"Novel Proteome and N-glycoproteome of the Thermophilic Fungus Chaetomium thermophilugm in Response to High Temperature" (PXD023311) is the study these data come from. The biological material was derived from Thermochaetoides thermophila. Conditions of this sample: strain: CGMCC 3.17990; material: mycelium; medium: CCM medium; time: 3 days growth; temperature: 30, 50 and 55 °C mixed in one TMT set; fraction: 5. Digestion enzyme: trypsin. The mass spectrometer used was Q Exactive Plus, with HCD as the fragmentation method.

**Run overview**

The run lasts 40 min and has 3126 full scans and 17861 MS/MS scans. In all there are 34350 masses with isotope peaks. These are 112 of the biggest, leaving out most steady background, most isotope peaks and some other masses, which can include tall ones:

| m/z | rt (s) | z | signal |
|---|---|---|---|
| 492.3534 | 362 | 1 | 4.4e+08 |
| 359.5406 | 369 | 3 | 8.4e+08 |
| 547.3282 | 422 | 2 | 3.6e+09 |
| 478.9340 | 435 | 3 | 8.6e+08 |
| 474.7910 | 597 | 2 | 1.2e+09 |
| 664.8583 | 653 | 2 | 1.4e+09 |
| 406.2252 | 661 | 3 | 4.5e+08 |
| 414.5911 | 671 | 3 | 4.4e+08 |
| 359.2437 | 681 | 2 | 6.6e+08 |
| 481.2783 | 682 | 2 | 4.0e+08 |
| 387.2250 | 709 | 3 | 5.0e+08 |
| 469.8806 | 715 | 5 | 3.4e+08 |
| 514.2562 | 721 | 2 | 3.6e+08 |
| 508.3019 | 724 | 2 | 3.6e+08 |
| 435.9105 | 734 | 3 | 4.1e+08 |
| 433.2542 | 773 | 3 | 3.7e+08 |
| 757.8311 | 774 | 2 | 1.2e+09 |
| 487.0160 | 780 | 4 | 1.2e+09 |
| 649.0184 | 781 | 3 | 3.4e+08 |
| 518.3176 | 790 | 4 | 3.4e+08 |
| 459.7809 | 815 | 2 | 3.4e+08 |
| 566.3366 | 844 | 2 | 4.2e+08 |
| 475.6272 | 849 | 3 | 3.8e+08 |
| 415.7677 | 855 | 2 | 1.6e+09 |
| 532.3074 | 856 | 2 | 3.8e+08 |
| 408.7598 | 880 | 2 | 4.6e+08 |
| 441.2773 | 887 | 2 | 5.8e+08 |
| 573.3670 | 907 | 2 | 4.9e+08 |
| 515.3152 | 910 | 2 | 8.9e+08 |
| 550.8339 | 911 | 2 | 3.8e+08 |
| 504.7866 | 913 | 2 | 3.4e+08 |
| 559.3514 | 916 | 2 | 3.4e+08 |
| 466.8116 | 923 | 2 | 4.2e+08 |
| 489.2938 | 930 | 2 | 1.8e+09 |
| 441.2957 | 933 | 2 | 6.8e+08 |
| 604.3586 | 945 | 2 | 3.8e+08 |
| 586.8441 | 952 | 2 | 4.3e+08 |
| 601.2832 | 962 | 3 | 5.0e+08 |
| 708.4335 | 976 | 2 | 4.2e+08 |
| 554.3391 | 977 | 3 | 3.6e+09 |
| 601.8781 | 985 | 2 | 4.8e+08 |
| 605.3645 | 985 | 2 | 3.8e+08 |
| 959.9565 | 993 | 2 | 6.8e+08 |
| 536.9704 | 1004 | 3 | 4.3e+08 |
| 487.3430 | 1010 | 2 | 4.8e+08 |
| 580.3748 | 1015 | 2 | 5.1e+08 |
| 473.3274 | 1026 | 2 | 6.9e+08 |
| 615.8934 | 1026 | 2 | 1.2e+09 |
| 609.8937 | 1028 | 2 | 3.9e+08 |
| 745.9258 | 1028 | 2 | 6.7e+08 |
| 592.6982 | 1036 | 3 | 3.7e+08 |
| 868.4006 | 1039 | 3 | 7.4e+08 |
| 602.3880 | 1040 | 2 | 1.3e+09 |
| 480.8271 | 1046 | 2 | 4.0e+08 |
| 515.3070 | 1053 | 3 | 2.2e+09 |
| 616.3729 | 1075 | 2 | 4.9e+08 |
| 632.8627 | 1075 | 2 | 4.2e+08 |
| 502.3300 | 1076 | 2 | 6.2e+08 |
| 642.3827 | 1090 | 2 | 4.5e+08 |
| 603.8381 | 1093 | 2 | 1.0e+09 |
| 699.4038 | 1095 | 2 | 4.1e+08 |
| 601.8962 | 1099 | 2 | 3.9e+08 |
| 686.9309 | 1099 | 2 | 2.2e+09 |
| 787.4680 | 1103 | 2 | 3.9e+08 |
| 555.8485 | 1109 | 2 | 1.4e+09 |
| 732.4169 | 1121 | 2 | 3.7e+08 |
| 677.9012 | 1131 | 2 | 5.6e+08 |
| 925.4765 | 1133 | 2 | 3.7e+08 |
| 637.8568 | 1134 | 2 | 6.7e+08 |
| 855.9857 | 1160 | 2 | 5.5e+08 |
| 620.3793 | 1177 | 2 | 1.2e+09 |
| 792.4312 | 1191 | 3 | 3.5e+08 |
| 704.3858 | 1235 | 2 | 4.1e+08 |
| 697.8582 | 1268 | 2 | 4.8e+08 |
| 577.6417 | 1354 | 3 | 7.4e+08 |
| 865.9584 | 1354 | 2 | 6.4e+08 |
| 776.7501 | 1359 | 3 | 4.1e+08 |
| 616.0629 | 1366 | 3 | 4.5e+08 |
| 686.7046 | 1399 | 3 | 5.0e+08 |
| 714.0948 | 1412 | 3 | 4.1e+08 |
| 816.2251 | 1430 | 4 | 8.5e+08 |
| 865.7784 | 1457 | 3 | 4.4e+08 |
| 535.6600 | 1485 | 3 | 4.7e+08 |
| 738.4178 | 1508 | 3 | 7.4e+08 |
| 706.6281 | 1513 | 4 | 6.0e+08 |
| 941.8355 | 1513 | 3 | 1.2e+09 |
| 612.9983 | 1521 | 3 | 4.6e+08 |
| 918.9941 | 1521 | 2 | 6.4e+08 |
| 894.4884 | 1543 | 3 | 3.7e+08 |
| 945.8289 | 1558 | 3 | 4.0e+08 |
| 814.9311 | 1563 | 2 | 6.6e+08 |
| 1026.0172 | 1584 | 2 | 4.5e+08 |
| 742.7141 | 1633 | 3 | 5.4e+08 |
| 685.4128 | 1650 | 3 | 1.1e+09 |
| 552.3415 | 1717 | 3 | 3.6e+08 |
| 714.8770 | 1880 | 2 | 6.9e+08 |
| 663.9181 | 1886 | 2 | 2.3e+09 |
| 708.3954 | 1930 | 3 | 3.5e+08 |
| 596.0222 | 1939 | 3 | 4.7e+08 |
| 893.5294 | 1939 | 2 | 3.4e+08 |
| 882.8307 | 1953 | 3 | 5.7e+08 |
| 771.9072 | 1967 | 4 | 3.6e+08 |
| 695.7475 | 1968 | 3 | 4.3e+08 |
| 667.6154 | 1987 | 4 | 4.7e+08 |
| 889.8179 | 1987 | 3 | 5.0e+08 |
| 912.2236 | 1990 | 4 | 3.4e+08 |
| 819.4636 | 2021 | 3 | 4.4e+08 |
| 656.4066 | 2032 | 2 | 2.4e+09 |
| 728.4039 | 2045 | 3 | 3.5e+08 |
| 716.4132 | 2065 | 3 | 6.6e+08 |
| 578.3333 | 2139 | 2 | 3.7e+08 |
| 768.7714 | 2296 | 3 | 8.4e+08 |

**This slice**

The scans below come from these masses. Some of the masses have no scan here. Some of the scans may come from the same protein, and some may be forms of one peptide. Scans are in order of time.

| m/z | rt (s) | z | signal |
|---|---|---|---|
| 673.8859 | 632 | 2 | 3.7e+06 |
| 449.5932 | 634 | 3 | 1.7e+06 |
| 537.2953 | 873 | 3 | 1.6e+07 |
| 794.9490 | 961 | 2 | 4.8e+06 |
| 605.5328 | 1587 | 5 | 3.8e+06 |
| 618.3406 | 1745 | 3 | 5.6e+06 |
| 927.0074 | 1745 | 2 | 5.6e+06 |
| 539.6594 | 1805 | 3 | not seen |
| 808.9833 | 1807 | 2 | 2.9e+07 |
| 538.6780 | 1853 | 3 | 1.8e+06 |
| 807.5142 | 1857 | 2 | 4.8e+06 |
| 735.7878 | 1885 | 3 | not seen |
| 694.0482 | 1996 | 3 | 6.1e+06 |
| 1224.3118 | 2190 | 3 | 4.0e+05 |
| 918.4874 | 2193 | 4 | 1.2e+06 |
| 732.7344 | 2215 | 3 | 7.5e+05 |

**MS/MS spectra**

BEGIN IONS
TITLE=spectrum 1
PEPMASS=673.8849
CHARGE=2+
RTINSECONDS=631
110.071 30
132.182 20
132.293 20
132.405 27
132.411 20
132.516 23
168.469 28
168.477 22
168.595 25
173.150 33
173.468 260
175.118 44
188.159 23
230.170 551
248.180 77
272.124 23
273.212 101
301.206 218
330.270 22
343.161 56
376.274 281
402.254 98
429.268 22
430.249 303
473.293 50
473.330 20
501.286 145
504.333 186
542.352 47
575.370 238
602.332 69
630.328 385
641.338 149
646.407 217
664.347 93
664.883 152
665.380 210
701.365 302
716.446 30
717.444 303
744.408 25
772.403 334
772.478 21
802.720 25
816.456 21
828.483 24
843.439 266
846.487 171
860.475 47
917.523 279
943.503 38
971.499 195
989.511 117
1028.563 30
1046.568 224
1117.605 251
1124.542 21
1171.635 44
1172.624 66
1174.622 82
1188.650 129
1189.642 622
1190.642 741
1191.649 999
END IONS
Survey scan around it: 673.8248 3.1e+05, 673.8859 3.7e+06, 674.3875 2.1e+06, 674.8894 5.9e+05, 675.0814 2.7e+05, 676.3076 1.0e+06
Interpreted peaks: 230.170 cleaved tag, 272.124 int. AEA, 273.212 a1, 301.206 b1, 343.161 int. AEAA, 376.274 y1, 402.254 a2, 430.249 b2, 473.293 a3, 501.286 b3, 504.333 y2, 575.370 y3, 602.332 a4, 630.328 b4, 646.407 y4, 664.883 parent-H2O^2, 665.380 parent-H2O^2 iso1, 701.365 b5, 717.444 y5, 744.408 a6, 772.403 b6, 828.483 y6-H2O, 843.439 b7, 846.487 y6, 917.523 y7, 943.503 a8, 971.499 b8, 1028.563 y8-H2O, 1046.568 y8
Peptide: [TMT6plex]-AEAEAAAQK[TMT6plex]
Certainty: high

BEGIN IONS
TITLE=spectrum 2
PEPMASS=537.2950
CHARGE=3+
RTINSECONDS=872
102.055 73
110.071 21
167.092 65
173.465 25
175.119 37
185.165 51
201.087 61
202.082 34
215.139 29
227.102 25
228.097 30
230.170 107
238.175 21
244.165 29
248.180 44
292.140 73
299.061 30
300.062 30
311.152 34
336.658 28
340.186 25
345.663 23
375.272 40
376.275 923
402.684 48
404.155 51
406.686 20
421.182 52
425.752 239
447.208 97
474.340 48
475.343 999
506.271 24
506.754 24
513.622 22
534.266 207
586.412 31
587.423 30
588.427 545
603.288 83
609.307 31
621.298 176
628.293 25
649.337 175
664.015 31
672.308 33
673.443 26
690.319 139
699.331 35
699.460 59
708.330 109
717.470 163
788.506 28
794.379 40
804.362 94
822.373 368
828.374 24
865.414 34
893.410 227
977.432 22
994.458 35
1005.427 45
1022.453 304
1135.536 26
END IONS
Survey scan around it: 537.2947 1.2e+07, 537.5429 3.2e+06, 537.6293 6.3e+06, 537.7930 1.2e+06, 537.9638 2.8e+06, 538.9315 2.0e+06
Interpreted peaks: none made
Peptide: unidentified

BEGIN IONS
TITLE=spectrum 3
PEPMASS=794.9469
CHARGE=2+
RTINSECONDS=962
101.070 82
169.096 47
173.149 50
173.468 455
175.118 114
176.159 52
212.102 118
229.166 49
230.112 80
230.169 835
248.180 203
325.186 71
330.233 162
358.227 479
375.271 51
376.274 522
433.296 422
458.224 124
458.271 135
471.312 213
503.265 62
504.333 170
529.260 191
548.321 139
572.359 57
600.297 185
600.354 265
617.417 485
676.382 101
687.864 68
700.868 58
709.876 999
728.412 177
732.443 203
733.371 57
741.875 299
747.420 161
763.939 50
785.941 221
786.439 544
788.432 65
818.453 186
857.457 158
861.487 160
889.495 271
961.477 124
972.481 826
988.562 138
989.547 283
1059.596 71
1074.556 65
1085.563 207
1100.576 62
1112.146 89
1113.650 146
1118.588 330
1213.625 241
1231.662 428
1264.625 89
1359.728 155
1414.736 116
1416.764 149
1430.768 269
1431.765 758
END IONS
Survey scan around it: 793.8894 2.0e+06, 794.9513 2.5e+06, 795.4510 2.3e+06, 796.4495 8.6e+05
Interpreted peaks: 101.070 imm Q, 230.169 cleaved tag, 330.233 a1, 358.227 b1, 376.274 y1, 471.312 b2, 504.333 y2, 572.359 a3, 600.354 b3, 617.417 y3, 728.412 b4, 732.443 y4, 785.941 parent-H2O^2, 786.439 parent-NH3^2, 857.457 b5, 861.487 y5, 972.481 b6, 989.547 y6, 1085.563 b7, 1100.576 y7-H2O, 1118.588 y7, 1213.625 b8, 1231.662 y8
Peptide: [TMT6plex]-QLEQEN[Deamidated]LQK[TMT6plex]
Certainty: high

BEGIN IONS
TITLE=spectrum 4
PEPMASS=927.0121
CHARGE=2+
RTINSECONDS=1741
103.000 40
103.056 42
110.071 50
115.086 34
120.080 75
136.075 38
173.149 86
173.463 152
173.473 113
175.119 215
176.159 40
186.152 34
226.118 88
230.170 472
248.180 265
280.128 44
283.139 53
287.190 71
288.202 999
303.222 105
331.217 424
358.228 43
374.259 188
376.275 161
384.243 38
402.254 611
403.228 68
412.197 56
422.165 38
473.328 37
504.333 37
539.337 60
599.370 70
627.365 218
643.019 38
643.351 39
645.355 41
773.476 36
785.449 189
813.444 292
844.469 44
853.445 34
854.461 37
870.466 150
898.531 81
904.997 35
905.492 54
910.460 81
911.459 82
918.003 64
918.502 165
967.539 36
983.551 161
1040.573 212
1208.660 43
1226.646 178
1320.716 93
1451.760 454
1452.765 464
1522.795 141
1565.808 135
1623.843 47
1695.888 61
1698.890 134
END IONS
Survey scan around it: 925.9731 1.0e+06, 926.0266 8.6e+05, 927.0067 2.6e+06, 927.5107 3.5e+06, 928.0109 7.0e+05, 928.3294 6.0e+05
Interpreted peaks: 175.119 y1, 226.118 int. PQ, 230.170 cleaved tag, 283.139 int. GPQ, 288.202 y2, 303.222 a1, 331.217 b1, 374.259 a2, 384.243 b2-H2O, 402.254 b2, 403.228 y3, 412.197 int. PQW, 599.370 a4, 627.365 b4, 645.355 y5, 785.449 a5, 813.444 b5, 853.445 y7-NH3, 870.466 y7, 910.460 y8-NH3, 911.459 y8-NH3 iso1, 918.003 parent-H2O^2, 918.502 parent-NH3^2, 983.551 b7, 1040.573 y9, 1208.660 b9, 1226.646 y10, 1451.760 y12, 1452.765 y12 iso1, 1522.795 y13, 1565.808 b12
Peptide: [TMT6plex]-TAPQWIGPQLEDLR
Certainty: high

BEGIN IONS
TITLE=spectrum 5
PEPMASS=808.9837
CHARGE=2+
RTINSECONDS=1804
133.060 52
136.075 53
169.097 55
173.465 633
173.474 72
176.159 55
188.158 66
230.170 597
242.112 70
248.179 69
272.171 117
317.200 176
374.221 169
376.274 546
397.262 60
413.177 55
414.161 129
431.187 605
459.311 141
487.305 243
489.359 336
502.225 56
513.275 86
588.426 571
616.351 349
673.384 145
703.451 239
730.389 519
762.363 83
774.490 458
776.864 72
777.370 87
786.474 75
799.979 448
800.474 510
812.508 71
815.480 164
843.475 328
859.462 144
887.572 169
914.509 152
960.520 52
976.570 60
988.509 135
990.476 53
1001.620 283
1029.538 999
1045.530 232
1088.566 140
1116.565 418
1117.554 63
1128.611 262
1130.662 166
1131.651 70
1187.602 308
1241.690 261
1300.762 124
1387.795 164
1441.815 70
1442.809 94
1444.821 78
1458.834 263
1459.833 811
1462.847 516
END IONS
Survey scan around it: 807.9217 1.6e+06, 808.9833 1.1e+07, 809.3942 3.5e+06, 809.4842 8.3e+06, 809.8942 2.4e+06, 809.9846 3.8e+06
Interpreted peaks: 230.170 cleaved tag, 317.200 b1, 374.221 b2, 376.274 y1, 459.311 a3, 487.305 b3, 489.359 y2, 588.426 y3, 616.351 b4, 703.451 y4, 730.389 b5, 774.490 y5, 799.979 parent-H2O^2, 800.474 parent-NH3^2, 815.480 a6, 843.475 b6, 887.572 y6, 914.509 b7, 1001.620 y7, 1029.538 b8, 1128.611 b9, 1130.662 y8, 1241.690 b10, 1300.762 y10
Peptide: [TMT6plex]-SGLENIADVLK[TMT6plex]
Certainty: high

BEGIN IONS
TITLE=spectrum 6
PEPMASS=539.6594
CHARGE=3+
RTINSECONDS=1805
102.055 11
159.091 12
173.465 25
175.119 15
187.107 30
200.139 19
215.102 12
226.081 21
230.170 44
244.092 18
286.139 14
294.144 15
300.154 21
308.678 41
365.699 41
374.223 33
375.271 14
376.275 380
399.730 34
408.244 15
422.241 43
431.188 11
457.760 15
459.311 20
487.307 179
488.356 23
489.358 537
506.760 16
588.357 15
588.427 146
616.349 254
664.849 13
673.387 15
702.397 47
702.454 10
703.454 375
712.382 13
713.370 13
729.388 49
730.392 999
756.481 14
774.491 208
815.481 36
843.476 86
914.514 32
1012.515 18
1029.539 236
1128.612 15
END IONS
Same neutral mass as scan 5, at another charge and at about the same time. The peaks in common include that scan's b7, b8, b9, y1, y2, y3, y4 and y5.
Interpreted peaks: 102.055 imm E, 187.107 int. DV-CO, 215.102 int. DV, 226.081 int. EN-H2O, 230.170 cleaved tag, 244.092 int. EN, 286.139 int. ADV, 300.154 int. GLE, 374.223 b2, 376.275 y1, 459.311 a3, 487.307 b3, 489.358 y2, 588.357 a4, 588.427 y3, 616.349 b4, 702.397 a5, 703.454 y4, 712.382 b5-H2O, 713.370 b5-NH3, 730.392 b5, 756.481 y5-H2O, 774.491 y5, 815.481 a6, 843.476 b6, 914.514 b7, 1012.515 b8-NH3, 1029.539 b8, 1128.612 b9
Peptide: [TMT6plex]-SGLENIADVLK[TMT6plex]
Certainty: high

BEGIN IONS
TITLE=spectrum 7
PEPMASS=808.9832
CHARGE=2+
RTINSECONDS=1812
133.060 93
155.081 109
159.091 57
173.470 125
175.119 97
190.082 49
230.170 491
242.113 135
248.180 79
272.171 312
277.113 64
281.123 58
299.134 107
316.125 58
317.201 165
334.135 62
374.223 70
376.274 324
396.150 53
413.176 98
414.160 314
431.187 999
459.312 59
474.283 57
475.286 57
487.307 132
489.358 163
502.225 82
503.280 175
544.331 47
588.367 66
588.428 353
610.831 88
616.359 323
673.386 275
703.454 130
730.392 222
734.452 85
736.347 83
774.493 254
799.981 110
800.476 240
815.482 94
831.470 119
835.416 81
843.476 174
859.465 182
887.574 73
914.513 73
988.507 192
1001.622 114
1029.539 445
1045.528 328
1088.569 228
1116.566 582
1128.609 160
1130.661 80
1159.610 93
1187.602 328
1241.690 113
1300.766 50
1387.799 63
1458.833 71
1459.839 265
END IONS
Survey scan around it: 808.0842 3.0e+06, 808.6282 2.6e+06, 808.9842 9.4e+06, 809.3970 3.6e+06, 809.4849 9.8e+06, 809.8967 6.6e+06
Same precursor as scan 5 and at about the same time. Recurring here: that scan's y2, y3, y4, y5, y6, y7, y8 and y10.
Interpreted peaks: 230.170 cleaved tag, 317.201 b1, 374.223 b2, 376.274 y1, 459.312 a3, 487.307 b3, 489.358 y2, 588.428 y3, 703.454 y4, 730.392 b5, 774.493 y5, 799.981 parent-H2O^2, 800.476 parent-NH3^2, 815.482 a6, 843.476 b6, 887.574 y6, 914.513 b7, 1001.622 y7, 1029.539 b8, 1128.609 b9, 1130.661 y8, 1241.690 b10, 1300.766 y10
Peptide: [TMT6plex]-SGLENIADVLK[TMT6plex]
Certainty: high

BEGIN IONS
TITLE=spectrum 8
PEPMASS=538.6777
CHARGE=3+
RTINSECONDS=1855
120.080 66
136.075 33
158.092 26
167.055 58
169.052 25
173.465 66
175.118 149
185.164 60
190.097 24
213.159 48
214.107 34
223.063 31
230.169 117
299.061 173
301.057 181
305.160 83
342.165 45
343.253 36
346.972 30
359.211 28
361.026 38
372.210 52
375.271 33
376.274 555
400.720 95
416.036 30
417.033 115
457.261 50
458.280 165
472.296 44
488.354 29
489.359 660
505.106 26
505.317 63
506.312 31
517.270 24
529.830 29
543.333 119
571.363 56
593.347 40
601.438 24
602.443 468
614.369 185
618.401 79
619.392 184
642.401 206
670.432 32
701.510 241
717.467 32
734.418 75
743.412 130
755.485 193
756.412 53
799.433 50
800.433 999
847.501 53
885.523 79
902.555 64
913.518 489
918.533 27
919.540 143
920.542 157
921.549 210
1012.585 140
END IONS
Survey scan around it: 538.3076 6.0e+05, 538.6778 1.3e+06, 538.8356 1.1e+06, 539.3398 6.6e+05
Interpreted peaks: 185.164 int. IV-CO, 213.159 int. IV, 230.169 cleaved tag, 359.211 b1, 376.274 y1, 472.296 b2, 489.359 y2, 543.333 b3, 602.443 y3, 614.369 b4, 701.510 y4, 743.412 b5, 800.433 b6, 885.523 a7, 913.518 b7, 1012.585 b8
Peptide: [TMT6plex]-EIAAEGIVLLK[TMT6plex]
Certainty: high
Probable co-eluting peptide: [TMT6plex]-LDIAIFR/2 at m/z 538.84, with 175.118 y1, 458.280 b2, 571.363 b3, 619.392 y5, 642.401 b4, 734.418 y6, 755.485 b5, 902.555 b6

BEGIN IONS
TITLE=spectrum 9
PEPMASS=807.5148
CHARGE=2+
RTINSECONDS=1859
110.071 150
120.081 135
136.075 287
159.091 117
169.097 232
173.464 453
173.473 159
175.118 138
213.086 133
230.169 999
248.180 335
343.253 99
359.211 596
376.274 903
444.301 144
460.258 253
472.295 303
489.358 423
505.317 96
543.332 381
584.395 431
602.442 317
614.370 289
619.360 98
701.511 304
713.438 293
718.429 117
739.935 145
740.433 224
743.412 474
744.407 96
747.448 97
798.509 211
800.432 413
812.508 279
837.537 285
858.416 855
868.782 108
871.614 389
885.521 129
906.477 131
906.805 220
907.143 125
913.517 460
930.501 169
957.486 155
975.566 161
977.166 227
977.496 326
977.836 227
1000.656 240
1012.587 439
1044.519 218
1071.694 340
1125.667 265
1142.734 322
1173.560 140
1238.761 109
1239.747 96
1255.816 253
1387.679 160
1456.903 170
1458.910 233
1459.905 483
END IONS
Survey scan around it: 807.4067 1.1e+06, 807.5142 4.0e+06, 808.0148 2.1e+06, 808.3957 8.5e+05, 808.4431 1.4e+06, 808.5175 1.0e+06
Same neutral mass as scan 8, in a different charge state and at about the same time. Recurring here: that scan's b5, b6, b7, b8, y1, y2, y3 and y4.
Interpreted peaks: 230.169 cleaved tag, 359.211 b1, 376.274 y1, 444.301 a2, 472.295 b2, 489.358 y2, 543.332 b3, 602.442 y3, 614.370 b4, 701.511 y4, 743.412 b5, 798.509 parent-H2O^2, 800.432 b6, 871.614 y6, 885.521 a7, 913.517 b7, 1000.656 y7, 1012.587 b8, 1071.694 y8, 1125.667 b9, 1142.734 y9, 1238.761 b10, 1255.816 y10
Peptide: [TMT6plex]-EIAAEGIVLLK[TMT6plex]
Certainty: high
Probable co-eluting peptide: [TMT6plex]-AGLLPVGVVDVEGTFAGHEAVR/3 at m/z 808.11, with 175.118 y1, 584.395 b4, 837.537 b7, 1044.519 y10, 1173.560 y11

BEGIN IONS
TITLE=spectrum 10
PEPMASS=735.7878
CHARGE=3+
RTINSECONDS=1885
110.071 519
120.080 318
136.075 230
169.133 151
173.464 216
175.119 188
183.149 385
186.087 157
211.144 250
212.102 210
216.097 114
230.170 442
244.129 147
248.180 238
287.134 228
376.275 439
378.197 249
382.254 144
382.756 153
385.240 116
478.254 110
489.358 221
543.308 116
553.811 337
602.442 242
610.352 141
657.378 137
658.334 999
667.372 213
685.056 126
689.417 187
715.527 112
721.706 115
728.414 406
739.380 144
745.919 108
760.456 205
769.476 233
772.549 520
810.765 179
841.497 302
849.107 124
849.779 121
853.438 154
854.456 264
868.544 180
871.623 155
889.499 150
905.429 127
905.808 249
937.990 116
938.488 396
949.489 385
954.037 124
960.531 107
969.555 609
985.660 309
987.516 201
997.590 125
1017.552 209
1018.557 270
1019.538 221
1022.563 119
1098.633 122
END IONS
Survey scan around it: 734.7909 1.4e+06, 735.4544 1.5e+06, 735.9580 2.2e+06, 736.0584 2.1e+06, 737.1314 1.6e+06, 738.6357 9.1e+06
Interpreted peaks: 110.071 imm H, 230.170 cleaved tag, 376.275 y1, 489.358 y2, 553.811 b8^2, 602.442 y3, 610.352 b9^2, 657.378 b4, 667.372 b10^2, 715.527 y4, 728.414 b5, 772.549 y5, 841.497 b6, 871.623 y6, 969.555 b7, 985.660 y7
Peptide: [TMT6plex]-LQDAAIQHLNVGILLK[TMT6plex] at M+1
Certainty: high

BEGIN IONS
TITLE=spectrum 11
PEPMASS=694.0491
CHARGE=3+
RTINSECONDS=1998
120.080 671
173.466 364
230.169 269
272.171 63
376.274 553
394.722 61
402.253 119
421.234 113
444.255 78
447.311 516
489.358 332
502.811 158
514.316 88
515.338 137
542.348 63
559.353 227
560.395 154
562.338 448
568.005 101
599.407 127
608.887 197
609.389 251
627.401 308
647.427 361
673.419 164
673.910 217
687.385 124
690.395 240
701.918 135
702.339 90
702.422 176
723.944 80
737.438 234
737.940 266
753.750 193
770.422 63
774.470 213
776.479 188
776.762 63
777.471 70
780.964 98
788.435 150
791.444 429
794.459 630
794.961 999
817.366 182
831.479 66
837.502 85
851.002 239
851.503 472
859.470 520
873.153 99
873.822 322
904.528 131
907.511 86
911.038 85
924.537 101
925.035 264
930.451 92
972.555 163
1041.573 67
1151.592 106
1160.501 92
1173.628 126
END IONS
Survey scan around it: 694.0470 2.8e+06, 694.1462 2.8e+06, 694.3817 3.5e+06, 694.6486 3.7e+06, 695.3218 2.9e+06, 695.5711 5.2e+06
Interpreted peaks: 230.169 cleaved tag, 376.274 y1, 489.358 y2, 560.395 y3, 647.427 y4, 687.385 b4, 770.422 b5-H2O, 788.435 b5, 831.479 a6, 859.470 b6, 907.511 y6, 972.555 b7, 1041.573 b8-H2O, 1173.628 b9
Peptide: [TMT6plex]-TQLN[Deamidated]TALSNMESALK[TMT6plex]
Certainty: medium
Not ruled out: [TMT6plex]-TQ[Deamidated]LNTALSNMESALK[TMT6plex] - very low

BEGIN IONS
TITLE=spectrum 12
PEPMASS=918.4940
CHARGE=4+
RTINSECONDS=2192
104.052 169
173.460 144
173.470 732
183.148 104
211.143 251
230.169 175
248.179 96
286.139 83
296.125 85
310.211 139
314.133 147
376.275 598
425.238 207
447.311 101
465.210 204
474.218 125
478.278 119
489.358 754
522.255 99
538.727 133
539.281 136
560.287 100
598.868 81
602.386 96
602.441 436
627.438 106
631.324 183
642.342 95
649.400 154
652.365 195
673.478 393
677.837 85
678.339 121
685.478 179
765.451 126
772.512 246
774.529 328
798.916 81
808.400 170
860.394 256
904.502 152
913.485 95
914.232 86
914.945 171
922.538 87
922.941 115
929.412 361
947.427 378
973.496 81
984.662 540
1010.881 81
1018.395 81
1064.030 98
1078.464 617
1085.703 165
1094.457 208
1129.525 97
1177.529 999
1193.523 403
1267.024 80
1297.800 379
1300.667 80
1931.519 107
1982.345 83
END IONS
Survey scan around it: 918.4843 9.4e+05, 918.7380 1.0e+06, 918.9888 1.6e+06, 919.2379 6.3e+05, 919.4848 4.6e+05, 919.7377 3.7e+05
Interpreted peaks: 104.052 imm M, 183.148 int. PL-CO, 211.143 int. PL, 230.169 cleaved tag, 286.139 int. GVE, 296.125 int. PDT-H2O, 310.211 int. VPL, 314.133 int. PDT, 376.275 y1, 425.238 int. PLVD, 489.358 y2, 539.281 int. PLVDN, 560.287 b4, 602.441 y3, 631.324 b5, 649.400 y10^2, 652.365 int. PLVDNL, 673.478 y4, 774.529 y5, 860.394 b7, 914.232 parent-NH3^4, 929.412 b8-H2O, 947.427 b8, 984.662 y7, 1078.464 b9, 1085.703 y8, 1177.529 b10, 1297.800 y10
Peptide: [TMT6plex]-GESGANDSMVPLVDNLLGVEM[Oxidation]PDTPLTAILK[TMT6plex]
Certainty: medium
Not ruled out: [TMT6plex]-GESGANDSM[Oxidation]VPLVDNLLGVEMPDTPLTAILK[TMT6plex] - very low

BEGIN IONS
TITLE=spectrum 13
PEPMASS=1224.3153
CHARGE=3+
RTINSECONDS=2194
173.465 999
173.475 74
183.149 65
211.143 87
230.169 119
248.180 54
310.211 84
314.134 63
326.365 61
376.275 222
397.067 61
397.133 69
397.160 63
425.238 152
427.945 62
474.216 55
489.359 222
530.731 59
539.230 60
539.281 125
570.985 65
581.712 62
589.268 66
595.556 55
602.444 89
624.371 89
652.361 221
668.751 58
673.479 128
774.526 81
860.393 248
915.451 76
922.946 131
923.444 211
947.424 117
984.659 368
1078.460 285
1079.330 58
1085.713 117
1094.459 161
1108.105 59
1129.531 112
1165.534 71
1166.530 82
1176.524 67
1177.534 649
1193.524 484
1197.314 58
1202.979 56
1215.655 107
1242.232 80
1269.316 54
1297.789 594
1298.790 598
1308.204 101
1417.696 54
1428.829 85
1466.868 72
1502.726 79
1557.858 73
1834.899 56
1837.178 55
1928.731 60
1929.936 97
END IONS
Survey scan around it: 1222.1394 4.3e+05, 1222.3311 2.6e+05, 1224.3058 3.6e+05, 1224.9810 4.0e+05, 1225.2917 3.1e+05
Interpreted peaks: 230.169 cleaved tag, 310.211 int. VPL, 314.134 int. PDT, 376.275 y1, 425.238 int. PLVD, 489.359 y2, 539.281 int. PLVDN, 602.444 y3, 652.361 int. PLVDNL, 673.479 y4, 774.526 y5, 860.393 b7, 947.424 b8, 984.659 y7, 1085.713 y8, 1094.459 b9, 1129.531 b10-CH4SO, 1165.534 a10, 1166.530 a10 iso1, 1193.524 b10, 1202.979 parent-CH4SO^3, 1297.789 y10, 1298.790 y10 iso1, 1428.829 y11, 1502.726 b13, 1557.858 y12
Peptide: [TMT6plex]-GESGANDSM[Oxidation]VPLVDNLLGVEMPDTPLTAILK[TMT6plex]
Certainty: high

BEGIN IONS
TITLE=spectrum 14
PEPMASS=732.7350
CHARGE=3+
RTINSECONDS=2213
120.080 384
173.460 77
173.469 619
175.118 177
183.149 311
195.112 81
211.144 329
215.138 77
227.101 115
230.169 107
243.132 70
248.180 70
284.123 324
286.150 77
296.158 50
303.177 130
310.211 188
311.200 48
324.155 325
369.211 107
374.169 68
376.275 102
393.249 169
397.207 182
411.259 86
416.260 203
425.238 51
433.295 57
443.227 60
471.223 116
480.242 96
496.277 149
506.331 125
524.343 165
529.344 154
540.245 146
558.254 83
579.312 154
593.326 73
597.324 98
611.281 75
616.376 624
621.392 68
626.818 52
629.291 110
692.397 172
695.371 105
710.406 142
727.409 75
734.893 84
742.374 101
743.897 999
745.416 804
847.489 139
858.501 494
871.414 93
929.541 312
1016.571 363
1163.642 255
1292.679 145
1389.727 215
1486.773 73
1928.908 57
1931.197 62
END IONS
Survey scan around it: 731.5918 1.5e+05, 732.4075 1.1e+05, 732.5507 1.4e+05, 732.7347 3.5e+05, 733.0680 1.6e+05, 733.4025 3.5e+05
Interpreted peaks: 120.080 imm F, 175.118 y1, 183.149 int. PI-CO, 195.112 int. PP, 211.144 int. PI, 215.138 int. TL, 227.101 int. PE, 243.132 int. LE, 284.123 b3, 286.150 y2-NH3, 303.177 y2, 310.211 int. PIV, 324.155 int. PPE, 369.211 a4, 374.169 int. PEF, 397.207 b4, 411.259 int. PIVT, 416.260 y3, 425.238 int. DPIV, 471.223 int. PPEF, 496.277 b5, 524.343 int. PIVTL, 529.344 y4, 558.254 int. PPEFS, 579.312 b6-H2O, 597.324 b6, 616.376 y5, 621.392 int. PIVTLP, 629.291 int. PPEFSA, 692.397 b7-H2O, 695.371 y12^2, 710.406 b7, 727.409 y6-H2O, 734.893 y13-H2O^2, 743.897 y13^2, 745.416 y6, 858.501 y7, 929.541 y8, 1016.571 y9, 1163.642 y10, 1292.679 y11, 1389.727 y12, 1486.773 y13
Peptide: ADPIVTLPPEFSALESLLQR
Certainty: high

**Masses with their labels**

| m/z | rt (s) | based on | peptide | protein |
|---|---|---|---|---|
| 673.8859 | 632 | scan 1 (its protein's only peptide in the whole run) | [TMT6plex]-AEAEAAAQK[TMT6plex] | HCR1 (rests on one peptide) |
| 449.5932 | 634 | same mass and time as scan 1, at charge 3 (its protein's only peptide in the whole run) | [TMT6plex]-AEAEAAAQK[TMT6plex] | HCR1 (rests on one peptide) |
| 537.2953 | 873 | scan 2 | unlabelled | - |
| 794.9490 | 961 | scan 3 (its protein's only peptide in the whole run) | [TMT6plex]-QLEQEN[Deamidated]LQK[TMT6plex] | Putative tropomyosin protein (G0S7E8) (rests on one peptide) |
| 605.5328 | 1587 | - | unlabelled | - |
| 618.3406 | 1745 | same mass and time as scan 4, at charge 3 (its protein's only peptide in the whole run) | [TMT6plex]-TAPQWIGPQLEDLR | Putative phenylalanine protein (G0S396) (rests on one peptide) |
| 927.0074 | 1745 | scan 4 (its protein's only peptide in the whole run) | [TMT6plex]-TAPQWIGPQLEDLR | Putative phenylalanine protein (G0S396) (rests on one peptide) |
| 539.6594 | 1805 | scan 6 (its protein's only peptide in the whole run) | [TMT6plex]-SGLENIADVLK[TMT6plex] | poly(A)-specific ribonuclease (G0S680) (rests on one peptide) |
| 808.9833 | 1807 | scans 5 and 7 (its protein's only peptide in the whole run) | [TMT6plex]-SGLENIADVLK[TMT6plex] | poly(A)-specific ribonuclease (G0S680) (rests on one peptide) |
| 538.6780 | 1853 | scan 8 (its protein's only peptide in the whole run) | [TMT6plex]-EIAAEGIVLLK[TMT6plex] | beta-glucosidase (G0S0L4) (rests on one peptide) |
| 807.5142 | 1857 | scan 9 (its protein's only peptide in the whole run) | [TMT6plex]-EIAAEGIVLLK[TMT6plex] | beta-glucosidase (G0S0L4) (rests on one peptide) |
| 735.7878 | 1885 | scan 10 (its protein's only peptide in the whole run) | [TMT6plex]-LQDAAIQHLNVGILLK[TMT6plex] at M+1 | Putative phenylalanine protein (G0S396) (rests on one peptide) |
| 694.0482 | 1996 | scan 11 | [TMT6plex]-TQLN[Deamidated]TALSNMESALK[TMT6plex] (site uncertain) | Indoleamine 2,3-dioxygenase-like protein (G0SDG5) |
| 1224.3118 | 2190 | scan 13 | [TMT6plex]-GESGANDSM[Oxidation]VPLVDNLLGVEMPDTPLTAILK[TMT6plex] | Indoleamine 2,3-dioxygenase-like protein (G0SDG5) |
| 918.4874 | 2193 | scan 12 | [TMT6plex]-GESGANDSMVPLVDNLLGVEM[Oxidation]PDTPLTAILK[TMT6plex] (site uncertain) | Indoleamine 2,3-dioxygenase-like protein (G0SDG5) |
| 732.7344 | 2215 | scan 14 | ADPIVTLPPEFSALESLLQR | Indoleamine 2,3-dioxygenase-like protein (G0SDG5) |

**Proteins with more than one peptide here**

- Scans 4 and 10: 2 peptides of Putative phenylalanine protein (CTHT_0020200, G0S396, Chaetomium thermophilum). These scans cover residues 107-122 and 351-364 of its 719 residues.
- Scans 11, 12, 13 and 14: 3 peptides of Indoleamine 2,3-dioxygenase-like protein (CTHT_0051700, G0SDG5, Chaetomium thermophilum). These scans cover residues 36-55, 233-247 and 302-332 of its 477 residues.